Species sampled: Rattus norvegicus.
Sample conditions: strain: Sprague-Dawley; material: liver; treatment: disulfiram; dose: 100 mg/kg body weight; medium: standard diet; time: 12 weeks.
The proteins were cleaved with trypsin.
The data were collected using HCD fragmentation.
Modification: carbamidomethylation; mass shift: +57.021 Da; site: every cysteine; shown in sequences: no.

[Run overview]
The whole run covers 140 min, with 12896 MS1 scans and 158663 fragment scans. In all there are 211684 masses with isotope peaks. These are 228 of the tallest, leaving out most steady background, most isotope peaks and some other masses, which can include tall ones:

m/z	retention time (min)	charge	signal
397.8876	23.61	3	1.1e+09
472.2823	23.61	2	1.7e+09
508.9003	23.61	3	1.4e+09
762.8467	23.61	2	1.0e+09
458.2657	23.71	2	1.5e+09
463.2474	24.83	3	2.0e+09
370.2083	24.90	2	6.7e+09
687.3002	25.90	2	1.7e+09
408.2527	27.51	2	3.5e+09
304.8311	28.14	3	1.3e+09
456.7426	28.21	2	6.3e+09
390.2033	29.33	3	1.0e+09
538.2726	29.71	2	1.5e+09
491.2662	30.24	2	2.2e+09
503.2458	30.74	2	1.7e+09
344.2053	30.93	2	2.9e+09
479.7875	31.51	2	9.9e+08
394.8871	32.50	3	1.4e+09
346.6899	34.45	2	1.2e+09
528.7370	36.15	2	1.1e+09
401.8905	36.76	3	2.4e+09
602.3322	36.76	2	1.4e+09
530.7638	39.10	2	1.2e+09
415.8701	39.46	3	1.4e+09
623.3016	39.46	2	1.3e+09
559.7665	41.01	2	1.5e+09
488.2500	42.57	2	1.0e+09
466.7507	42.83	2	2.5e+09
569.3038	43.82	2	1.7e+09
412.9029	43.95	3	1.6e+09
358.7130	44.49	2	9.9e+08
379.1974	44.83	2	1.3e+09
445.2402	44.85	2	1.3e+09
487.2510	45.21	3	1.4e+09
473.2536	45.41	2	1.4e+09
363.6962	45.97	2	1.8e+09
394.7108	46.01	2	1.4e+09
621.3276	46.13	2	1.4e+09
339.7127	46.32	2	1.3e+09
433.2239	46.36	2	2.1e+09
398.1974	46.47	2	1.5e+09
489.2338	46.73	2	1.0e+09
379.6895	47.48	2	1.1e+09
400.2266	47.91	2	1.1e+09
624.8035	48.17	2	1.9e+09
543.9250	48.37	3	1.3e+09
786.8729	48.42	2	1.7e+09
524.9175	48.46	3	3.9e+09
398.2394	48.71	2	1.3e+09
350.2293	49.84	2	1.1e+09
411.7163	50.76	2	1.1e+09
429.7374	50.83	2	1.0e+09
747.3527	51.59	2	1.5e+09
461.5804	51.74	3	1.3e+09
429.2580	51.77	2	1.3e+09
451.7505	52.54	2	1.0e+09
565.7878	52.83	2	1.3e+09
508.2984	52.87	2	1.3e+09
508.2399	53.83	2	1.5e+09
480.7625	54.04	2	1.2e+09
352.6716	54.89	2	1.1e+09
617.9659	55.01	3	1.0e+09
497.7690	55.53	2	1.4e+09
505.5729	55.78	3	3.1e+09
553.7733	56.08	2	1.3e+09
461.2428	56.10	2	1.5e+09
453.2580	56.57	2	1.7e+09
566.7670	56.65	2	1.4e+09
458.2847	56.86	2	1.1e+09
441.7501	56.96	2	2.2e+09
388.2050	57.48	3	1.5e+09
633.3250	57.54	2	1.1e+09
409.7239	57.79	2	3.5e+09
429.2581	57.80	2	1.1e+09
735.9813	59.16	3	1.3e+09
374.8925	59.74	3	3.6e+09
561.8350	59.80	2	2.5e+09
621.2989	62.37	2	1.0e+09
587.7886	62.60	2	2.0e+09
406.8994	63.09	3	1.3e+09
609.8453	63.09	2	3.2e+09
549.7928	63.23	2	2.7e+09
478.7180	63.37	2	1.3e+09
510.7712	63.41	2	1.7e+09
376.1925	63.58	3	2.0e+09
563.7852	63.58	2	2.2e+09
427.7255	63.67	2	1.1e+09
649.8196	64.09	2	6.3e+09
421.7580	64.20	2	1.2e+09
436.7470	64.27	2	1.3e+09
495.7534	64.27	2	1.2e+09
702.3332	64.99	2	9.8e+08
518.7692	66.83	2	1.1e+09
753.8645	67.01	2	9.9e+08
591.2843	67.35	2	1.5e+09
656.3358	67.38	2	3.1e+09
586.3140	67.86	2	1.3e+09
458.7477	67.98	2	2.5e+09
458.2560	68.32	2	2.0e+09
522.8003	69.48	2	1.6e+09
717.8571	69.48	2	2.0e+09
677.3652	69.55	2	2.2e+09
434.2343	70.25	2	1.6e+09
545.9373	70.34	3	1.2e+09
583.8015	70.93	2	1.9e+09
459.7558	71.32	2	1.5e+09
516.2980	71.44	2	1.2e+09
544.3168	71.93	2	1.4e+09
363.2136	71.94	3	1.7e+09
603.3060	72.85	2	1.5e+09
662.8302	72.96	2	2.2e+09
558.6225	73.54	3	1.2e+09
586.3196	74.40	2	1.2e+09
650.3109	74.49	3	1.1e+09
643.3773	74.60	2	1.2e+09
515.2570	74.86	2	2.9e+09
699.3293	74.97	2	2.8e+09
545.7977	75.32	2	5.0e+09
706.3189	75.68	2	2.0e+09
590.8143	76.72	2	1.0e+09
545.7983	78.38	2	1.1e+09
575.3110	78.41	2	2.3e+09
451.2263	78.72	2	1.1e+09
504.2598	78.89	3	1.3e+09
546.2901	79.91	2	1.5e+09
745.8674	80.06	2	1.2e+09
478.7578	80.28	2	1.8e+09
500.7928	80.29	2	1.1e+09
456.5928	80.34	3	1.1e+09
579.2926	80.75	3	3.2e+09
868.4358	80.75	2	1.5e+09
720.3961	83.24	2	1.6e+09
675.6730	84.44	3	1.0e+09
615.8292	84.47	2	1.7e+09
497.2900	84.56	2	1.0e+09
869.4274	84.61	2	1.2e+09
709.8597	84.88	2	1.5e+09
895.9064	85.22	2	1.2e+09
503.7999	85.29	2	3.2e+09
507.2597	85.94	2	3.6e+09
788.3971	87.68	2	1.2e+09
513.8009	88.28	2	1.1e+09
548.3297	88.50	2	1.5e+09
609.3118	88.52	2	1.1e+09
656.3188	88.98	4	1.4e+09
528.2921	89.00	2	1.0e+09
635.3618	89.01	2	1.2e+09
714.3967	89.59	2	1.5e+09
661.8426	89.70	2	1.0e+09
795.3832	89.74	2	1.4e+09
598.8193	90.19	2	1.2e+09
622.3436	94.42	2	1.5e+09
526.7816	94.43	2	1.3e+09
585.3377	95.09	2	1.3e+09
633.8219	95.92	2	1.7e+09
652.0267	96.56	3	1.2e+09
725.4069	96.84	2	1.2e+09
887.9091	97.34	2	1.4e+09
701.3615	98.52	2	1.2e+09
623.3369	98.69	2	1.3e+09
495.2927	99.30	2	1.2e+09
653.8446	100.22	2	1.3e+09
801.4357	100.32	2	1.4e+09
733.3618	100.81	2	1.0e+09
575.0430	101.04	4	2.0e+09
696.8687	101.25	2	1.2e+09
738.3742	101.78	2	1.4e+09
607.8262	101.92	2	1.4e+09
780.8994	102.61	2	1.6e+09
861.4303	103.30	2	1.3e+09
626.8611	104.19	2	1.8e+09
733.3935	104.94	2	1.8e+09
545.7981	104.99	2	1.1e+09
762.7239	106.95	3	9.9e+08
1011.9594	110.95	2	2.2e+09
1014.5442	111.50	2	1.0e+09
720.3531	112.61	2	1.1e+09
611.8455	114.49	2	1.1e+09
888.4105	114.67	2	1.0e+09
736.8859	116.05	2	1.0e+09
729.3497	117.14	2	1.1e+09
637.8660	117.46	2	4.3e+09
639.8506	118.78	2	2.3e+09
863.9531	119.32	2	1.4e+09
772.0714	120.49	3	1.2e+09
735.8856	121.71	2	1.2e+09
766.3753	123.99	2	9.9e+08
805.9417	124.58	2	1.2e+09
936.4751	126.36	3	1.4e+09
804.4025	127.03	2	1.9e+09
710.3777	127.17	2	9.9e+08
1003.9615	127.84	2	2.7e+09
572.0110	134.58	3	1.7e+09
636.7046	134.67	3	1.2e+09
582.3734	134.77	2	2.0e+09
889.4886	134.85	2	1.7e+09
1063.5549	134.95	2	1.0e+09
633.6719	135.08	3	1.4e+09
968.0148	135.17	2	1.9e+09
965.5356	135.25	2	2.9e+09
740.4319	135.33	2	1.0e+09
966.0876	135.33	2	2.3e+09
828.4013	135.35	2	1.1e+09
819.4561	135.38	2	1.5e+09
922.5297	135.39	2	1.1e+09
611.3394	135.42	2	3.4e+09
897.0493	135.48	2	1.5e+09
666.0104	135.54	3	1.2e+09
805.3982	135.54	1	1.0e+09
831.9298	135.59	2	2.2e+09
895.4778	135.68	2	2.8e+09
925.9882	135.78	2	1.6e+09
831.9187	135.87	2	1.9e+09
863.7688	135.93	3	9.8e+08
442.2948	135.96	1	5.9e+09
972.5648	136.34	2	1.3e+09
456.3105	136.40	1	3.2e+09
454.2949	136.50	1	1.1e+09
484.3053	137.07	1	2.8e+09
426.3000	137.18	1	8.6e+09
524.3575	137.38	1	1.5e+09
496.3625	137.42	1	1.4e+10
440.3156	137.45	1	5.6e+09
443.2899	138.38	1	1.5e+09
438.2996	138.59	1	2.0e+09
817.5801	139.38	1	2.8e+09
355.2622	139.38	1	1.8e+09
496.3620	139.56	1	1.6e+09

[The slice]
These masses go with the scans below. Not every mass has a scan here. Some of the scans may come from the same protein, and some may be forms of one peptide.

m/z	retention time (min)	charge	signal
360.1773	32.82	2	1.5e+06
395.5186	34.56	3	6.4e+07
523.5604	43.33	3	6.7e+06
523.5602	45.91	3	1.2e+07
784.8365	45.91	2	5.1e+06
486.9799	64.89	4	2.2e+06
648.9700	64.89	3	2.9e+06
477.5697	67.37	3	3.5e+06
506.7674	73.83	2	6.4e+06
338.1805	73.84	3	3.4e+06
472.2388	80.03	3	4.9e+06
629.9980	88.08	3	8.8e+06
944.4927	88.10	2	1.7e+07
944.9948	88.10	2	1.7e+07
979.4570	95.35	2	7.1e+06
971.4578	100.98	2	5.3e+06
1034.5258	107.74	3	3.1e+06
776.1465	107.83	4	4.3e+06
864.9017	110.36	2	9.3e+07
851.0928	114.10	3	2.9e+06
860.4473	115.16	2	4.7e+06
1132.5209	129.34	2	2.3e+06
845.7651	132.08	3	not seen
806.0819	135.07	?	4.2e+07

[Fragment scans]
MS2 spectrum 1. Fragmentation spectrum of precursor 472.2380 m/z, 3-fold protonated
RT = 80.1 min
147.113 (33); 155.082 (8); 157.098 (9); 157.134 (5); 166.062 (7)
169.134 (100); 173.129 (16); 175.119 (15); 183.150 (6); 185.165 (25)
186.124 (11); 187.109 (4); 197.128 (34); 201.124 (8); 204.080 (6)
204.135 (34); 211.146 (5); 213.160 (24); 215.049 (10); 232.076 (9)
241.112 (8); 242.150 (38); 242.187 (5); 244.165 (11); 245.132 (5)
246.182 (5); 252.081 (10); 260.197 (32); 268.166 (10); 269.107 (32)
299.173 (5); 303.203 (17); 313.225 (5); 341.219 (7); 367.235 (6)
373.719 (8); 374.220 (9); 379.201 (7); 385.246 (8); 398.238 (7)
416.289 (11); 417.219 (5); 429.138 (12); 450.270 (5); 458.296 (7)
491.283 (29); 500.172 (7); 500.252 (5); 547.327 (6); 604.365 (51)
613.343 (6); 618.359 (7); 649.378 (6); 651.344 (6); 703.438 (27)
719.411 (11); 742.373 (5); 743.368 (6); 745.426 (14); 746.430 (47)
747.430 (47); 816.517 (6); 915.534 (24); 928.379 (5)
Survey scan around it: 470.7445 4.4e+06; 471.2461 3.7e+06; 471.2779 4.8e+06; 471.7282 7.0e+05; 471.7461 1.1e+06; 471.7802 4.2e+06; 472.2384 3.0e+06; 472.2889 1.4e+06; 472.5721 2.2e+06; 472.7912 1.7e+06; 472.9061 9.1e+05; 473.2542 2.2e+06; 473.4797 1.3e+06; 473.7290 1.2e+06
Top hit: ACMHPVTAMLVGK
Estimated confidence: 99%
Assigned peaks:
147.11,y(1)
186.12,y(2)-H2O
187.11,y(2)-NH3
204.08,a(2)
204.14,y(2)
232.08,b(2)
303.20,y(3)
416.29,y(4)
500.17,b(4)
547.33,y(5)
618.36,y(6)
719.41,y(7)
915.53,y(9)

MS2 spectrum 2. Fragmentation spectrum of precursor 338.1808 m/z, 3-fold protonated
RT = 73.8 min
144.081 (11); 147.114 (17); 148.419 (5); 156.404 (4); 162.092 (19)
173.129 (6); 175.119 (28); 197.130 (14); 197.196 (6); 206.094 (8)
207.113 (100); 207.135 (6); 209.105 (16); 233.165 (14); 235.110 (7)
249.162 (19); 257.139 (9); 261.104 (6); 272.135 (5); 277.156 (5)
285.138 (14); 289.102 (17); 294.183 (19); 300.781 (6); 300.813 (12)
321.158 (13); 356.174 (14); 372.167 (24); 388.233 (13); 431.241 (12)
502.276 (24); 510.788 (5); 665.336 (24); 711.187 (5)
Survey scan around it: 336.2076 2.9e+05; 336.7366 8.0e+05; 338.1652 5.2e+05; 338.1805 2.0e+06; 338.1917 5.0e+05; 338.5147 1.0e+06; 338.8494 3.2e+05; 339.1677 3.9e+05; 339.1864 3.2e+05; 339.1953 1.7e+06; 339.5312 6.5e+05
Top hit: SFLYAHFK
Estimated confidence: 99%
Assigned peaks:
147.11,y(1)
207.11,a(2)
209.11,AH internal
235.11,b(2)
257.14,HF-CO internal
277.16,y(2)-NH3
285.14,HF internal
294.18,y(2)
356.17,AHF internal
372.17,YAH internal
431.24,y(3)
502.28,y(4)
665.34,y(5)

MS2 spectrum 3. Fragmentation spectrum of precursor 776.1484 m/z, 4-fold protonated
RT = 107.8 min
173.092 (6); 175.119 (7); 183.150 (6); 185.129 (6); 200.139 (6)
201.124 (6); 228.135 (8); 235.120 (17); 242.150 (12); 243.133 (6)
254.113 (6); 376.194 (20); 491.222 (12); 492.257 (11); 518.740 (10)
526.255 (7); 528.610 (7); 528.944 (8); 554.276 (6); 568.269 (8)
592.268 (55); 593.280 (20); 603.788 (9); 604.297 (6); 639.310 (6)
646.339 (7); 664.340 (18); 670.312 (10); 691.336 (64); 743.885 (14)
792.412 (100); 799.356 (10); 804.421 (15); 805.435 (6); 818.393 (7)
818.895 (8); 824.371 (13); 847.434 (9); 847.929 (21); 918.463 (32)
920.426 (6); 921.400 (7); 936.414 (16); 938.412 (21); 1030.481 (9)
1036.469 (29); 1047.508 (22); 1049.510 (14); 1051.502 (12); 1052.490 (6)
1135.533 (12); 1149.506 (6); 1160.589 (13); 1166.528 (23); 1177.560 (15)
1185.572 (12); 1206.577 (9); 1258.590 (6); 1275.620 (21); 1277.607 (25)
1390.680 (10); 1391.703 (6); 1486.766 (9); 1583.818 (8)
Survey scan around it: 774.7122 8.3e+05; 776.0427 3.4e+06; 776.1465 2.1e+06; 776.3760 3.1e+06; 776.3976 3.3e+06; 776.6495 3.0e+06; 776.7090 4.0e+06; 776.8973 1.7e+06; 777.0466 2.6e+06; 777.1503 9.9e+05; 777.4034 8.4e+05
Top hit: TALPHGTDNEVAALQPPLVQLHEGSSYTR
Estimated confidence: 99%
Assigned peaks:
173.09,b(2)
175.12,y(1)
185.13,AL internal
200.14,VQ-CO internal
228.14,VQ internal
235.12,PH internal
242.15,LQ internal
518.74,b(10)++
526.26,y(4)
528.61,y(14)+++
528.94,y(14)+++ isotope
568.27,b(11)++
603.79,b(12)++
639.31,b(13)++
670.31,y(6)
743.89,y(13)++
792.41,y(14)++
799.36,y(7)
847.43,y(15)-H2O++
847.93,b(17)-H2O++
936.41,y(8)
1036.47,b(10)
1049.51,y(9)
1135.53,b(11)
1177.56,y(10)
1206.58,b(12)
1277.61,b(13)
1390.68,b(14)
1486.77,y(13)
1583.82,y(14)

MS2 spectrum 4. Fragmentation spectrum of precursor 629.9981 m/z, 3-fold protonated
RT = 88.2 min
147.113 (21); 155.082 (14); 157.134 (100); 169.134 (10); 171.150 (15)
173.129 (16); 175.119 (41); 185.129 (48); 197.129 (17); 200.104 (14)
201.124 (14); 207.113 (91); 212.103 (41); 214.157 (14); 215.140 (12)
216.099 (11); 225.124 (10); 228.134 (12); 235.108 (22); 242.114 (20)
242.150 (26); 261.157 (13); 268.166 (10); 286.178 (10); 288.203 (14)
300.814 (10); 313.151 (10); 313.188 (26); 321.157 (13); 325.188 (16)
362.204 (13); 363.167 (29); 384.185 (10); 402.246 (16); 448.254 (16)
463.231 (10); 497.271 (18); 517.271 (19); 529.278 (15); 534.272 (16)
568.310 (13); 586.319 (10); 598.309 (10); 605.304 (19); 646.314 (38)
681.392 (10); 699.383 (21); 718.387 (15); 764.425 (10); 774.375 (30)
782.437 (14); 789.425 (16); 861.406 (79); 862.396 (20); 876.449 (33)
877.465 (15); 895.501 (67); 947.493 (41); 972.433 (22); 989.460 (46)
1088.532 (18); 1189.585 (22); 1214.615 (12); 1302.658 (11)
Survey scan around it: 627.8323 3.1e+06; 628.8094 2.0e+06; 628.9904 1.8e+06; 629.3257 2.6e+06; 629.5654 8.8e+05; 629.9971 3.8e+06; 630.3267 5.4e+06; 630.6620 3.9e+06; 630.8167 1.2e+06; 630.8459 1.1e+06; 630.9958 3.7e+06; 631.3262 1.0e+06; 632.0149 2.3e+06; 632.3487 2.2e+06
Top hit: ALTGTAALTVQSQEDNLR
Estimated confidence: 99%
Assigned peaks:
157.13,a(2)
173.13,TV-CO internal
175.12,y(1)
185.13,b(2)
197.13,LT-H2O internal
201.12,TV internal
215.14,LT internal
216.10,QS internal
228.13,VQ internal
268.17,b(3)-H2O
286.18,b(3)
288.20,y(2)
325.19,b(4)-H2O
402.25,y(3)
497.27,b(6)-H2O
517.27,y(4)
568.31,b(7)-H2O
586.32,b(7)
646.31,y(5)
681.39,b(8)-H2O
774.38,y(6)
782.44,b(9)-H2O
861.41,y(7)
972.43,y(8)-NH3
989.46,y(8)
1088.53,y(9)
1189.59,y(10)
1302.66,y(11)

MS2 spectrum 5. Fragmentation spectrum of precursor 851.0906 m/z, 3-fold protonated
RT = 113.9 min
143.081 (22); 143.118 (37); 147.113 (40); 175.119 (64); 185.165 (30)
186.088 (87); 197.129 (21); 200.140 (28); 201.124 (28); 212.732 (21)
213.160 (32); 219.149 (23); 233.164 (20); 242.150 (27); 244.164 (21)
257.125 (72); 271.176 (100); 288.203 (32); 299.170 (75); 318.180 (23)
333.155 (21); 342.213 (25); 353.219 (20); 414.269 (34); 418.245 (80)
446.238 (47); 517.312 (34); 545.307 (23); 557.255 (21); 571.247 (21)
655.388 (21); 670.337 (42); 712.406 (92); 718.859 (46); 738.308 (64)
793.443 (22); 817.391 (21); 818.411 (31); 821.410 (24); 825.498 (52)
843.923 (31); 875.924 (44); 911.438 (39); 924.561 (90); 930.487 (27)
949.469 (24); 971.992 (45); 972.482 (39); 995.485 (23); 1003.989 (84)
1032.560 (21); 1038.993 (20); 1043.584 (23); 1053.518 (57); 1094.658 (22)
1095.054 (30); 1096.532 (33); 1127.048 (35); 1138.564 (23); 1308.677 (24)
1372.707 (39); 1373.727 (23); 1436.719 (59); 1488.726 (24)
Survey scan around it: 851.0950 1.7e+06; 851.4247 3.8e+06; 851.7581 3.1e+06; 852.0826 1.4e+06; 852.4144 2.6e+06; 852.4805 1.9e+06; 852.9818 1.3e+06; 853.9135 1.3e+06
Top hit: GAGLFVGQAGAADPDKFQGM(ox)ISELR
Estimated confidence: 99%
Assigned peaks:
175.12,y(1)
186.09,b(3)
242.15,AGL internal
257.13,GQA internal
271.18,y(2)-NH3
288.20,y(2)
299.17,b(4)
318.18,GLF internal
333.16,FQG internal
418.25,a(5)
446.24,b(5)
517.31,a(6)
545.31,b(6)
670.34,y(11)++
718.86,y(12)++
821.41,y(7)
843.92,y(16)-CH4SO++
875.92,y(16)++
911.44,y(17)++
949.47,y(8)
995.49,y(19)-NH3++
1003.99,y(19)++
1053.52,y(20)++
1095.05,y(21)-CH4SO++
1096.53,y(9)
1127.05,y(21)++
1436.72,y(12)

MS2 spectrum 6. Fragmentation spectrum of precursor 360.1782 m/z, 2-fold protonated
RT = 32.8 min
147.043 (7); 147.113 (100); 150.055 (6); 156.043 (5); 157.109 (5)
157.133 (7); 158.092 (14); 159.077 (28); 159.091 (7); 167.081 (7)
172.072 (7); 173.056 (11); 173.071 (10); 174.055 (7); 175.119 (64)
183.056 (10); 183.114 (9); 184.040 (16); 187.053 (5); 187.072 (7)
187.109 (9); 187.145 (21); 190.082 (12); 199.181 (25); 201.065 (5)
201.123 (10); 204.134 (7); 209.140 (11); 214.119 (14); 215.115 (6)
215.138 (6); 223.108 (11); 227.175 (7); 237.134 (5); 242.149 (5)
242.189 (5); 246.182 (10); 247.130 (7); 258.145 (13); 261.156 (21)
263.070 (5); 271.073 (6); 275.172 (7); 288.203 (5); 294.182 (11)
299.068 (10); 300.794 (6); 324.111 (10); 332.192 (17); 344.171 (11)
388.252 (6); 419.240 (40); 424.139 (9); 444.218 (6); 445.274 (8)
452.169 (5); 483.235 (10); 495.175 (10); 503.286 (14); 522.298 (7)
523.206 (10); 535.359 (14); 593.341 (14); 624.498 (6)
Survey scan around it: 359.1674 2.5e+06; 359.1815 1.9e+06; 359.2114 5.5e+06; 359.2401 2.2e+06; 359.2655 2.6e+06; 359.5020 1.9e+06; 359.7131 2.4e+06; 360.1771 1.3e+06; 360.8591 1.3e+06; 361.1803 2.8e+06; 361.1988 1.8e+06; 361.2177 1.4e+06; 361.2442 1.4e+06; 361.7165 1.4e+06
Top hit: none found

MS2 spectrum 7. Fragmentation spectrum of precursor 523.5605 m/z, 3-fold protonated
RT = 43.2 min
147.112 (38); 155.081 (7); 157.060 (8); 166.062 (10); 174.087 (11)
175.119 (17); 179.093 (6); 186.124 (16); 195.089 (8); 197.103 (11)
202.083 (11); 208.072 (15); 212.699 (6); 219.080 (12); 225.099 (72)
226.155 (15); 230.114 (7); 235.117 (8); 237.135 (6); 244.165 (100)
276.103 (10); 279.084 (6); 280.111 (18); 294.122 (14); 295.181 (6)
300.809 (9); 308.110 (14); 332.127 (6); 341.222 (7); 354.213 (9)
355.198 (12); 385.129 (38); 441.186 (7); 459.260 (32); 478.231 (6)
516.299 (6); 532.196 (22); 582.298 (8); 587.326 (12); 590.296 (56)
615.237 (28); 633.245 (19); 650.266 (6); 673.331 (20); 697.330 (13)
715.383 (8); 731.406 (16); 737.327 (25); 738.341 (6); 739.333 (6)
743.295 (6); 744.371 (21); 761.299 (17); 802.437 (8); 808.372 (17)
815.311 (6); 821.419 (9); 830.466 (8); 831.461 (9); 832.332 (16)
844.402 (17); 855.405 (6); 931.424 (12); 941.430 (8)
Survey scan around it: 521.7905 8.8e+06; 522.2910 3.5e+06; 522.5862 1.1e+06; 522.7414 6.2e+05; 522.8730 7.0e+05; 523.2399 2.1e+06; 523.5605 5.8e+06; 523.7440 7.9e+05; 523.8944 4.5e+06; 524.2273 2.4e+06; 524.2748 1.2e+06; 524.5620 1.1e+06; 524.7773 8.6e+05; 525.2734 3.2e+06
Top hit: SHCFTQAM(ox)MSQPK
Estimated confidence: 98%
Assigned peaks:
147.11,y(1)
197.10,a(2)
219.08,AM(ox) internal
225.10,b(2)
226.16,y(2)-H2O
230.11,TQ internal
244.17,y(2)
279.08,M(ox)M internal
354.21,y(3)-H2O
355.20,y(3)-NH3
385.13,b(3)
459.26,y(4)
532.20,b(4)
590.30,y(5)
615.24,b(5)-H2O
633.25,b(5)
673.33,y(6)-CH4SO
737.33,y(6)
743.30,b(6)-H2O
744.37,y(7)-CH4SO
761.30,b(6)
808.37,y(7)
815.31,b(7)-NH3
832.33,b(7)

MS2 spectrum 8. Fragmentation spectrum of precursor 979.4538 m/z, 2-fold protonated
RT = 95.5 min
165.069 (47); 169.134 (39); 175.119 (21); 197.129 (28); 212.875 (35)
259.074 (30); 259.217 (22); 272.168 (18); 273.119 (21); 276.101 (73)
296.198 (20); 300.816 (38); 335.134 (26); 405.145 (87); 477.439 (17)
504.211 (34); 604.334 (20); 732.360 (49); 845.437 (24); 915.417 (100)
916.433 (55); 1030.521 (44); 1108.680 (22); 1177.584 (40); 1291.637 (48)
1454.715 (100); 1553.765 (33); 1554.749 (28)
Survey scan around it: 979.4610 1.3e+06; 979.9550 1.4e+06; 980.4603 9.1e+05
Top hit: M(ox)QEVYNFNAINNSEIR
Estimated confidence: 99%
Assigned peaks:
175.12,y(1)
259.07,b(2)-NH3
276.10,b(2)
405.15,b(3)
504.21,b(4)
732.36,y(6)
845.44,y(7)
1030.52,y(9)
1177.58,y(10)
1291.64,y(11)
1553.77,y(13)

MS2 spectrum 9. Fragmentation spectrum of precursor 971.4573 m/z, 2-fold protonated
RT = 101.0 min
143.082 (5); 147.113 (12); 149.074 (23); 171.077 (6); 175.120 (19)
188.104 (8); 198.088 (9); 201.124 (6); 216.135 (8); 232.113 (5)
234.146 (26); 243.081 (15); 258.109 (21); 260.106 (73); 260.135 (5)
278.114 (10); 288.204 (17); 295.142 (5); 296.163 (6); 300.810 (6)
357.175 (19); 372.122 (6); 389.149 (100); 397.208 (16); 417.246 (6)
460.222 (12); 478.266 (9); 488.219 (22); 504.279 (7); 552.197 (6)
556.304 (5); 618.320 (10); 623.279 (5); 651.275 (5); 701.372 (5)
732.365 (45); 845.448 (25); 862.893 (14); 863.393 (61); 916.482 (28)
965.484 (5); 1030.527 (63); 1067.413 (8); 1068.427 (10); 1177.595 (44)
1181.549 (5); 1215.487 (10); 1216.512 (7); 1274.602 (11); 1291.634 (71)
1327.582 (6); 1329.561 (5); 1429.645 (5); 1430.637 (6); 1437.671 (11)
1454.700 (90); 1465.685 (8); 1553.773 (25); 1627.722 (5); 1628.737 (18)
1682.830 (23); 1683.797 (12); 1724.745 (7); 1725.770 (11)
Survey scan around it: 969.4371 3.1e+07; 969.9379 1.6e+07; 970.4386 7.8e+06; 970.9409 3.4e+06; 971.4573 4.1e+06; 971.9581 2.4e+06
Compared with scan 8, this peptide measures about 15.99 Da lighter. Recurring here: that scan's y(1), y(6), y(7), y(9), y(10), y(11) and y(13). Moved by the same mass: scan 8's b(2) to 260.11, b(3) to 389.15, b(4) to 488.22.
Top hit: MQEVYNFNAINNSEIR
Estimated confidence: 99%
Assigned peaks:
175.12,y(1)
232.11,a(2)
243.08,b(2)-NH3
258.11,QE internal
260.11,b(2)
278.11,YN internal
288.20,y(2)
357.18,QEV internal
372.12,b(3)-NH3
389.15,b(3)
417.25,y(3)
460.22,a(4)
488.22,b(4)
504.28,y(4)
618.32,y(5)
651.28,b(5)
732.37,y(6)
845.45,y(7)
916.48,y(8)
1030.53,y(9)
1177.60,y(10)
1274.60,y(11)-NH3
1291.63,y(11)
1437.67,y(12)-NH3
1454.70,y(12)
1553.77,y(13)
1682.83,y(14)

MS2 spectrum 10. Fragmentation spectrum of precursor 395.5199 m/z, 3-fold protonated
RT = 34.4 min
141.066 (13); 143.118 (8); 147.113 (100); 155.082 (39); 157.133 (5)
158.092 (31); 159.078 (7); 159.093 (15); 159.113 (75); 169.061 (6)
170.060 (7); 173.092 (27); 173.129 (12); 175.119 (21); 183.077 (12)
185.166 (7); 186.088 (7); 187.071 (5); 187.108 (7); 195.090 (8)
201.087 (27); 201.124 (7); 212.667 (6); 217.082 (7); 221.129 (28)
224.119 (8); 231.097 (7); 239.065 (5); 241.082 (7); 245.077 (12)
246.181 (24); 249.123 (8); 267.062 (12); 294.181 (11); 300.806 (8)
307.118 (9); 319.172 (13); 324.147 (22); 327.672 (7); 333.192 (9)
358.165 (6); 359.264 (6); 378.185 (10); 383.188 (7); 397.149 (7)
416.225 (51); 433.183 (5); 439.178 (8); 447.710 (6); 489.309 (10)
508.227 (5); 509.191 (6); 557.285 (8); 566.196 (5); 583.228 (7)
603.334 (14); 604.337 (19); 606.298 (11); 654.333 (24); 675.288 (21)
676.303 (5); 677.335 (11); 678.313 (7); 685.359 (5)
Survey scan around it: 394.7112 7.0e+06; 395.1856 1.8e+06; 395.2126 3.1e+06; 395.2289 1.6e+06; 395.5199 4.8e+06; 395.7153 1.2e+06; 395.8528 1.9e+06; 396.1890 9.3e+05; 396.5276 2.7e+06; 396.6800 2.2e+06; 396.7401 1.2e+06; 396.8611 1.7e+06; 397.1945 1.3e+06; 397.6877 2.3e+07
Top hit: SVWHGSDPSGR
Estimated confidence: 50%
Runners-up: something unlisted, probability 50%
Assigned peaks:
158.09,y(1)-NH3
159.09,immonium W
159.11,a(2)
175.12,y(1)
187.11,b(2)
319.17,y(3)
397.15,HGSD internal
416.23,y(4)

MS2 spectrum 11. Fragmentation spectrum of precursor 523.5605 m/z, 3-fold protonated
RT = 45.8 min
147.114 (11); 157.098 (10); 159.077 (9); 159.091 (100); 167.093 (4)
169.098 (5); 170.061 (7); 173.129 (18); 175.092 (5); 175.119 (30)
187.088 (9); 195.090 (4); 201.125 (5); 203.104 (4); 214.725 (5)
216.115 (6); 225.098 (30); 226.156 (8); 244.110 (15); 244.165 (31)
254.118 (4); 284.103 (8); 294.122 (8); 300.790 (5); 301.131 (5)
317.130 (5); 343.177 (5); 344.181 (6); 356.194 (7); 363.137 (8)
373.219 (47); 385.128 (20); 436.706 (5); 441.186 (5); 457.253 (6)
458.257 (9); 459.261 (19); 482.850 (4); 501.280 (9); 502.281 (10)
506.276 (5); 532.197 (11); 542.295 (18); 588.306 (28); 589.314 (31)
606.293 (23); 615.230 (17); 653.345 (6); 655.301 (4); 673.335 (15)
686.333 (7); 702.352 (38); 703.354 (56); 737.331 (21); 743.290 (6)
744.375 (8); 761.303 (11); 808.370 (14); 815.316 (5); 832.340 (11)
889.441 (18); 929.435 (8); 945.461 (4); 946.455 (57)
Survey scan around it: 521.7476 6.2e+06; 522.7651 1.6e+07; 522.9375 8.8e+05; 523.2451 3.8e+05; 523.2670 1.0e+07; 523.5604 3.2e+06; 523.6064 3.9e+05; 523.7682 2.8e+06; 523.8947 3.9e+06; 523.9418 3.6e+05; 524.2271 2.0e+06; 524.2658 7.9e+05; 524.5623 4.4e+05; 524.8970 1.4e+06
The same precursor as scan 7, but 3 min later. A modification may sit on another residue here, which would move the fragments between the two sites. The peaks in common include scan 7's b(3), b(4), b(6), b(7), y(1), y(2), y(6) and y(7).
Top hit: SHCFTQAMM(ox)SQPK
Estimated confidence: 98%
Assigned peaks:
147.11,y(1)
225.10,b(2)
226.16,y(2)-H2O
244.17,y(2)
385.13,b(3)
532.20,b(4)
542.30,y(5)-CH4SO
606.29,y(5)
615.23,b(5)-H2O
673.34,y(6)-CH4SO
737.33,y(6)
743.29,b(6)-H2O
744.38,y(7)-CH4SO
761.30,b(6)
808.37,y(7)
815.32,b(7)-NH3
832.34,b(7)
Likely interfering peptide: VGWNSQPTR (2+, m/z 522.76): b(2) 157.10, y(1) 175.12, b(3) 343.18, y(3) 373.22, y(4) 501.28, y(5) 588.31, y(6) 702.35

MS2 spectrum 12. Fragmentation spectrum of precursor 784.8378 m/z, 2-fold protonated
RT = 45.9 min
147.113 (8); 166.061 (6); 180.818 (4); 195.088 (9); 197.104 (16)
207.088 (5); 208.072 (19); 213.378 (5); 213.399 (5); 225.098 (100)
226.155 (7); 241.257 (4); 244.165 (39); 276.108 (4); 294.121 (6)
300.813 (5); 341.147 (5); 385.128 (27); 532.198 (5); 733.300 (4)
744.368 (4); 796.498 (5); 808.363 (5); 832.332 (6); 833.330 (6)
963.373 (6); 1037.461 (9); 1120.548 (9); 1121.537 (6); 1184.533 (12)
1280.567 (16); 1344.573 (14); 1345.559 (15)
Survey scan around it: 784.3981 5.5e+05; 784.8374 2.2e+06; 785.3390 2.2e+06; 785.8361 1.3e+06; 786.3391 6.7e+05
Same neutral mass as scan 7, at another charge, but 3 min later. A modification may sit on another residue here, which would move the fragments between the two sites. Shared peaks include scan 7's b(2), b(3), b(4), b(7), y(1), y(2) and y(7).
Top hit: SHCFTQAMM(ox)SQPK
Estimated confidence: 90%
Runners-up: SHCFTQAM(ox)MSQPK, probability 10%
Assigned peaks for the first candidate:
147.11,y(1)
197.10,a(2)
207.09,b(2)-H2O
225.10,b(2)
226.16,y(2)-H2O
244.17,y(2)
385.13,b(3)
532.20,b(4)
744.37,y(7)-CH4SO
808.36,y(7)
832.33,b(7)
833.33,b(7) isotope
963.37,b(8)
1037.46,y(9)
1120.55,y(10)-CH4SO
1184.53,y(10)
1280.57,y(11)-CH4SO
1344.57,y(11)

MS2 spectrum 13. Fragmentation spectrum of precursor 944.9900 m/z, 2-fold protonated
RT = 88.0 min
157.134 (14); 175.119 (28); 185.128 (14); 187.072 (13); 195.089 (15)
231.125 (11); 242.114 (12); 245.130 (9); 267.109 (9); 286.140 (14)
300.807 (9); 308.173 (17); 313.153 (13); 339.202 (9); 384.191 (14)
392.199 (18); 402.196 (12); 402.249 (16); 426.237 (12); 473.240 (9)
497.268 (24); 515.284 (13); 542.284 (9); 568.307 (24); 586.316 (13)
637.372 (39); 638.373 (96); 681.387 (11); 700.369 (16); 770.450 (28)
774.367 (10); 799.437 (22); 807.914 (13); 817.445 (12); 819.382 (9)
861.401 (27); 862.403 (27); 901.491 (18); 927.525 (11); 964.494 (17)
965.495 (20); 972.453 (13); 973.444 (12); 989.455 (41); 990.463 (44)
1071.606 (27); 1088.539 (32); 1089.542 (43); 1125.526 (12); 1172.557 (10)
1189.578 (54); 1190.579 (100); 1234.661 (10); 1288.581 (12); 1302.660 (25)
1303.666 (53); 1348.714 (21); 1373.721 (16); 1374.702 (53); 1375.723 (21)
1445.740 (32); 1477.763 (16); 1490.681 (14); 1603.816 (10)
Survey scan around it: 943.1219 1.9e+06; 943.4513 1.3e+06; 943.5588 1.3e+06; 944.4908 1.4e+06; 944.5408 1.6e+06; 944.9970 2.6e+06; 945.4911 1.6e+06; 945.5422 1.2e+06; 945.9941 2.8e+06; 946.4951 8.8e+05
Against scan 4, the neutral mass is about 0.99 Da heavier. Recurring here: scan 4's b(2), b(7), y(1), y(3), y(6) and y(7). Moved by the same mass: scan 4's y(8) to 990.46, y(9) to 1089.54, y(10) to 1190.58, y(11) to 1303.67.
Top hit: ALTGTAALTVQ(deam)SQEDNLR
Estimated confidence: 55%
Runners-up: ALTGTAALTVQSQ(deam)EDNLR, probability 35%
Assigned peaks for the first candidate:
157.13,a(2)
175.12,y(1)
185.13,b(2)
402.25,y(3)
426.24,b(5)-H2O
497.27,b(6)-H2O
515.28,b(6)
568.31,b(7)-H2O
586.32,b(7)
681.39,b(8)-H2O
774.37,y(6)
861.40,y(7)
862.40,y(7) isotope
972.45,y(8)-H2O
973.44,y(8)-NH3
990.46,y(8)
1089.54,y(9)
1172.56,y(10)-H2O
1190.58,y(10)
1303.67,y(11)
1374.70,y(12)
1445.74,y(13)
1603.82,y(15)

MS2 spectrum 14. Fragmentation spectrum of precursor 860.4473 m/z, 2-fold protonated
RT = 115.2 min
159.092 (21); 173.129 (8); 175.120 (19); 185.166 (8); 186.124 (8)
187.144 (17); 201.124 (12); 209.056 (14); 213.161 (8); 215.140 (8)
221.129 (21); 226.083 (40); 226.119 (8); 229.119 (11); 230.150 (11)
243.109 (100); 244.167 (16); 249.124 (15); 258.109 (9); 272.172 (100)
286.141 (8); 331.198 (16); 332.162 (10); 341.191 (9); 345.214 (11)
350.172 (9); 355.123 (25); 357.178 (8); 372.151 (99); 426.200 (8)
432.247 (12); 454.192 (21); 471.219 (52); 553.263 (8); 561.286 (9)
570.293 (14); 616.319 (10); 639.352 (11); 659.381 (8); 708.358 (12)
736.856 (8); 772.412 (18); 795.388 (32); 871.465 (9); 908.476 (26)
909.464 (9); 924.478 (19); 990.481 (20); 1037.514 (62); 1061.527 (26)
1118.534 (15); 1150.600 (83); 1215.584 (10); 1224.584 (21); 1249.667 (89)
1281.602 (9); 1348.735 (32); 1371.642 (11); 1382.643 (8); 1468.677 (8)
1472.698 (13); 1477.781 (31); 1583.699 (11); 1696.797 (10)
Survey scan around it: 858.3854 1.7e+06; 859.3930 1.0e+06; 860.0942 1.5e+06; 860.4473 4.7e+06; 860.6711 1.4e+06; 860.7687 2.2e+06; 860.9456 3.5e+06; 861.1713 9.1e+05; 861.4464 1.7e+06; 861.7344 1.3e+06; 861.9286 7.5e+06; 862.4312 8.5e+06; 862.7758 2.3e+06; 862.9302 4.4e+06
Top hit: NQEVVIEISFETSPK
Estimated confidence: 99%
Assigned peaks:
173.13,IS-CO internal
185.17,VI-CO internal
201.12,IS internal
213.16,VI internal
226.08,b(2)-NH3
229.12,EV internal
243.11,b(2)
244.17,y(2)
258.11,QE internal
286.14,TSP internal
331.20,y(3)
355.12,b(3)-NH3
357.18,QEV internal
372.15,b(3)
432.25,y(4)
454.19,b(4)-NH3
471.22,b(4)
553.26,b(5)-NH3
561.29,y(5)
570.29,b(5)
708.36,y(6)
795.39,y(7)
908.48,y(8)
1037.51,y(9)
1150.60,y(10)
1249.67,y(11)
1348.74,y(12)
1477.78,y(13)

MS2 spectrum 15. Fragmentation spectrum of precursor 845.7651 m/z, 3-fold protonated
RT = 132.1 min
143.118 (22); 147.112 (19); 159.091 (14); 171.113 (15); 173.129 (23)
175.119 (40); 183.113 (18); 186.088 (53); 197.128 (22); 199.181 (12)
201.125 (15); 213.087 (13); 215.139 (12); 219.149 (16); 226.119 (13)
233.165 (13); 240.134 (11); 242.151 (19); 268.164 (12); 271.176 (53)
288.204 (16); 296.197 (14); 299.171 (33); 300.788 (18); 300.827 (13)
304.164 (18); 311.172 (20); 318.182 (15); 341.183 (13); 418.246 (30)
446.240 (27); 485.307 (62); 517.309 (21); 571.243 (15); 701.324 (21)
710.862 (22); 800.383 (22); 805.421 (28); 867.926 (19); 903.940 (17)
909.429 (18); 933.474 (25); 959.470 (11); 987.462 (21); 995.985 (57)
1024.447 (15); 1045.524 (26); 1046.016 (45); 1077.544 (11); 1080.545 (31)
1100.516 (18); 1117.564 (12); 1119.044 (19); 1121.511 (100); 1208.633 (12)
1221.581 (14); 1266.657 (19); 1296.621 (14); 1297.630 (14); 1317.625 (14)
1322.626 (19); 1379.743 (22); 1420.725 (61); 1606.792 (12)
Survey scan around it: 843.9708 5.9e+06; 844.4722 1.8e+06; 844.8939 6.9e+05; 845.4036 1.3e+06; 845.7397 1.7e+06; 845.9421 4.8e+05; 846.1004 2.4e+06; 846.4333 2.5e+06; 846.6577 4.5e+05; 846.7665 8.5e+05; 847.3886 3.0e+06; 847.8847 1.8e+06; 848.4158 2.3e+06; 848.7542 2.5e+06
Relative to scan 5, the neutral mass is about 15.98 Da lighter. Recurring here: that scan's b(3), b(4), b(5), y(1) and y(2). Moved by the same mass, divided by the ion's charge: scan 5's y(7) to 805.42, y(8) to 933.47, y(9) to 1080.55, y(12) to 1420.73, y(12)++ to 710.86.
Top hit: GAGLFVGQAGAADPDKFQGMISELR
Estimated confidence: 90%
Assigned peaks:
175.12,y(1)
186.09,b(3)
242.15,AGL internal
271.18,y(2)-NH3
288.20,y(2)
299.17,b(4)
304.16,FVG internal
318.18,GLF internal
341.18,PDK internal
418.25,a(5)
446.24,b(5)
710.86,y(12)++
805.42,y(7)
867.93,y(16)++
933.47,y(8)
987.46,y(19)-NH3++
995.99,y(19)++
1045.52,y(20)++
1080.55,y(9)
1119.04,y(21)++
1208.63,y(10)
1420.73,y(12)
1606.79,y(14)

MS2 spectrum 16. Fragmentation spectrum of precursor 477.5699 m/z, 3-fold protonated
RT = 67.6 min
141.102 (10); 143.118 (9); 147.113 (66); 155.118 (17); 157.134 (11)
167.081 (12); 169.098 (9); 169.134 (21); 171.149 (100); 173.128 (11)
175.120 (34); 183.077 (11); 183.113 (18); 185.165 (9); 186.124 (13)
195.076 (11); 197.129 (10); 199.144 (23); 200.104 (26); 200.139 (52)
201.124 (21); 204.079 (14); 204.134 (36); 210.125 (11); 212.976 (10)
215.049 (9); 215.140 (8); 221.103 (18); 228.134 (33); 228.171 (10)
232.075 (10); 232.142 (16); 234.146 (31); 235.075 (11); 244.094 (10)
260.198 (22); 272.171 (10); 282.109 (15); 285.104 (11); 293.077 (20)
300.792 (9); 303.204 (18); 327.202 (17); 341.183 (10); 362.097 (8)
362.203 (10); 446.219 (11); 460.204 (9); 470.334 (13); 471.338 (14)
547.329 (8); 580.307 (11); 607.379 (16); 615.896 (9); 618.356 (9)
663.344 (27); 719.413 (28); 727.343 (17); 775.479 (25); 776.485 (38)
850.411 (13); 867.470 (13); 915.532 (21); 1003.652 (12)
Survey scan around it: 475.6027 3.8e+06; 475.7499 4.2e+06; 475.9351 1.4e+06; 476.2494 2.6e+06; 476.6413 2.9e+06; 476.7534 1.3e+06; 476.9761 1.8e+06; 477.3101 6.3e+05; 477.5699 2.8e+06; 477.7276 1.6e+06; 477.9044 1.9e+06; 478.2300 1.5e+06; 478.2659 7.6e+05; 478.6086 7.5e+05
Relative to scan 1, the neutral mass is about 16.00 Da heavier. Shared peaks include that scan's b(2), y(1), y(2), y(3), y(5), y(7) and y(9).
Top hit: ACM(ox)HPVTAMLVGK
Estimated confidence: 99%
Assigned peaks:
147.11,y(1)
186.12,y(2)-H2O
204.08,a(2)
204.13,y(2)
232.08,b(2)
303.20,y(3)
547.33,y(5)
719.41,y(7)
915.53,y(9)

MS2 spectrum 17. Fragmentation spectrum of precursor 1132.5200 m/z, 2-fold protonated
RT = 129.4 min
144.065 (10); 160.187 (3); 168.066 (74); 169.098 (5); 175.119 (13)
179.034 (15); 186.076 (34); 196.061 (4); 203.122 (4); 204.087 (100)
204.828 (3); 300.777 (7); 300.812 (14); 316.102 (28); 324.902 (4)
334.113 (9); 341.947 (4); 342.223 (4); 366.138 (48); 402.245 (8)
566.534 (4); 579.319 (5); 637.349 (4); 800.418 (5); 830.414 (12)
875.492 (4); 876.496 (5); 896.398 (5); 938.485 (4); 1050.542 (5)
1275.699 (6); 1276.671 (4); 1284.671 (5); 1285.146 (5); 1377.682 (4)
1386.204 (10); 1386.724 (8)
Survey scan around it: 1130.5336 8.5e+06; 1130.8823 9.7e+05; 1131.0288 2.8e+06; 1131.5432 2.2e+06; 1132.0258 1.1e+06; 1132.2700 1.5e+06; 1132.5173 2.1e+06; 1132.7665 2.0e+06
Top hit: none found

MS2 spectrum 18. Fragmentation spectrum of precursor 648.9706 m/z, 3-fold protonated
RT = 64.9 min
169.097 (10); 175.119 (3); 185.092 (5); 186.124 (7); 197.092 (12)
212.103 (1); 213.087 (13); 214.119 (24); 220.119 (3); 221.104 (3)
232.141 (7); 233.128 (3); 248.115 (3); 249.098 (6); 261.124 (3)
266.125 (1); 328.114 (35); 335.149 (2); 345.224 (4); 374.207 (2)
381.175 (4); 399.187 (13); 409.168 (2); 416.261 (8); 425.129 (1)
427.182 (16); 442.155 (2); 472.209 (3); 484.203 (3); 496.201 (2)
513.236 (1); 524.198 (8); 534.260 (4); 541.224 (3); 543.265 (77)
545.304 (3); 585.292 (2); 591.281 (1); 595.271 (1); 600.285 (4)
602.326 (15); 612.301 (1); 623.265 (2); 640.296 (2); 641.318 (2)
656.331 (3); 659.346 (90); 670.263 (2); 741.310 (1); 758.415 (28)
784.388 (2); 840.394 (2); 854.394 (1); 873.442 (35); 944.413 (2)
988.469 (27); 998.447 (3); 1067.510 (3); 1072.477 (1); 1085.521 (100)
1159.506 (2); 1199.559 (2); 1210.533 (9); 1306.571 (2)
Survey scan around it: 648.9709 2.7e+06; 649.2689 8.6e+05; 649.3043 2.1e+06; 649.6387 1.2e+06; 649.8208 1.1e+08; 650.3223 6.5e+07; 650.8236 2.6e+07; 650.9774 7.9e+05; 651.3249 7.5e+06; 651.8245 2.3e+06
Top hit: QHPYLFSQCQAIHCR
Estimated confidence: 90%
Assigned peaks:
175.12,y(1)
248.12,b(2)-H2O
249.10,b(2)-NH3
266.13,b(2)
335.15,y(2)
472.21,y(3)
585.29,y(4)
656.33,y(5)
784.39,y(6)
840.39,y(13)++
944.41,y(7)
1072.48,y(8)
1159.51,y(9)
1306.57,y(10)
Likely interfering peptide: VNPDDVGGEALGR (2+, m/z 649.82): b(2) 214.12, y(2) 232.14, y(3) 345.22, y(4) 416.26, b(5) 541.22, y(5) 545.30, y(6) 602.33, b(6) 640.30, y(7) 659.35, y(8) 758.42, y(9) 873.44, y(10) 988.47, y(11) 1085.52, y(12) 1199.56

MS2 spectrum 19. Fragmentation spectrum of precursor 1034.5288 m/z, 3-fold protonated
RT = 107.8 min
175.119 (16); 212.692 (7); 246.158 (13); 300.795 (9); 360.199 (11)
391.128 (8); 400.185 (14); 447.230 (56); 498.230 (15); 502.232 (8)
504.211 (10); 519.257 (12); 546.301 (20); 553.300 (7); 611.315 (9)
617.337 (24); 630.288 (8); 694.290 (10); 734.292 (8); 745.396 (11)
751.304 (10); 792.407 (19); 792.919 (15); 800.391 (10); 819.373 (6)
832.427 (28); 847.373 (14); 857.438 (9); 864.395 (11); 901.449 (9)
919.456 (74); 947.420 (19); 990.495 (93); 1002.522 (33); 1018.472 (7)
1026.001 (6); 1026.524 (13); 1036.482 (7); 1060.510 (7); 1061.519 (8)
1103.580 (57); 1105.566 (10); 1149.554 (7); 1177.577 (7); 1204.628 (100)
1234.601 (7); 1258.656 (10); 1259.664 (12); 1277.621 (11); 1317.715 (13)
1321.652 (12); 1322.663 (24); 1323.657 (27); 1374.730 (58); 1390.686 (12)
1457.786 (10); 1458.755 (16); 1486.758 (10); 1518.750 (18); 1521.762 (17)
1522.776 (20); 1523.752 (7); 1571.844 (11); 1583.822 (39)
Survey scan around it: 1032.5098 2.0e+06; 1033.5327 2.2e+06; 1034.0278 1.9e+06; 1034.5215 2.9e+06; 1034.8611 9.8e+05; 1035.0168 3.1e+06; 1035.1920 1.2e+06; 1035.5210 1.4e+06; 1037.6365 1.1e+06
Same neutral mass as scan 3, in a different charge state and at about the same time. Recurring here: that scan's b(10), b(13), b(14), y(1), y(10), y(13), y(14) and y(14)++.
Top hit: TALPHGTDNEVAALQPPLVQLHEGSSYTR
Estimated confidence: 90%
Assigned peaks:
175.12,y(1)
400.19,y(7)++
792.41,y(14)++
1018.47,b(10)-H2O
1036.48,b(10)
1177.58,y(10)
1277.62,b(13)
1323.66,b(26)-NH3++
1390.69,b(14)
1486.76,y(13)
1518.75,b(15)
1583.82,y(14)

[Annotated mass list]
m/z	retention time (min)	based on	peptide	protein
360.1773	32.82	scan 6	unlabelled	-
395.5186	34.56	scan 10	SVWHGSDPSGR (only a guess)	Col18a1, if the peptide is right
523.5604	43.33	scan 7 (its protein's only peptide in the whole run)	SHCFTQAM(ox)MSQPK	Pemt (rests on one peptide)
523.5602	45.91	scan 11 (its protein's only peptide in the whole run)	SHCFTQAMM(ox)SQPK	Pemt (rests on one peptide)
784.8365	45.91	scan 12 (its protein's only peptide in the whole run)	SHCFTQAMM(ox)SQPK (site uncertain)	Pemt (rests on one peptide)
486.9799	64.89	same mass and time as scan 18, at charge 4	QHPYLFSQCQAIHCR	Lta4h
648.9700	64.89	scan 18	QHPYLFSQCQAIHCR	Lta4h
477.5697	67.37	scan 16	ACM(ox)HPVTAMLVGK	Lta4h
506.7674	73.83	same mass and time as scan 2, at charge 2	SFLYAHFK	Lta4h
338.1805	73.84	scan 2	SFLYAHFK	Lta4h
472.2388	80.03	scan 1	ACMHPVTAMLVGK	Lta4h
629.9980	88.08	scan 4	ALTGTAALTVQSQEDNLR	Lta4h
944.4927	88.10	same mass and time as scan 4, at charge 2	ALTGTAALTVQSQEDNLR	Lta4h
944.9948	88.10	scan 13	ALTGTAALTVQ(deam)SQEDNLR (site uncertain)	Lta4h
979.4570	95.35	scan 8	M(ox)QEVYNFNAINNSEIR	Lta4h
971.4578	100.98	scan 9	MQEVYNFNAINNSEIR	Lta4h
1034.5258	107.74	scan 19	TALPHGTDNEVAALQPPLVQLHEGSSYTR	Col18a1
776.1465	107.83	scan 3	TALPHGTDNEVAALQPPLVQLHEGSSYTR	Col18a1
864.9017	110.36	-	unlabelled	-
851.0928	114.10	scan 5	GAGLFVGQAGAADPDKFQGM(ox)ISELR	Col18a1
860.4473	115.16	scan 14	NQEVVIEISFETSPK	Lta4h
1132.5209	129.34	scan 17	unlabelled	-
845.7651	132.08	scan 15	GAGLFVGQAGAADPDKFQGMISELR	Col18a1
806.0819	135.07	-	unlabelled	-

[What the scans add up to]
- Scans 1, 2, 4, 8, 9, 13, 14, 16 and 18: 6 peptides of Leukotriene A-4 hydrolase (Lta4h, P30349). These scans cover residues 34-51, 98-112, 128-142, 427-434, 521-536 and 594-606 of its 611 residues.
- Scans 3, 5, 15 and 19: 2 peptides of Collagen alpha-1(XVIII) chain (Col18a1, A0A8I6GLR1). These scans cover residues 657-681 and 1514-1542 of its 1785 residues. Scan 10 may belong here too.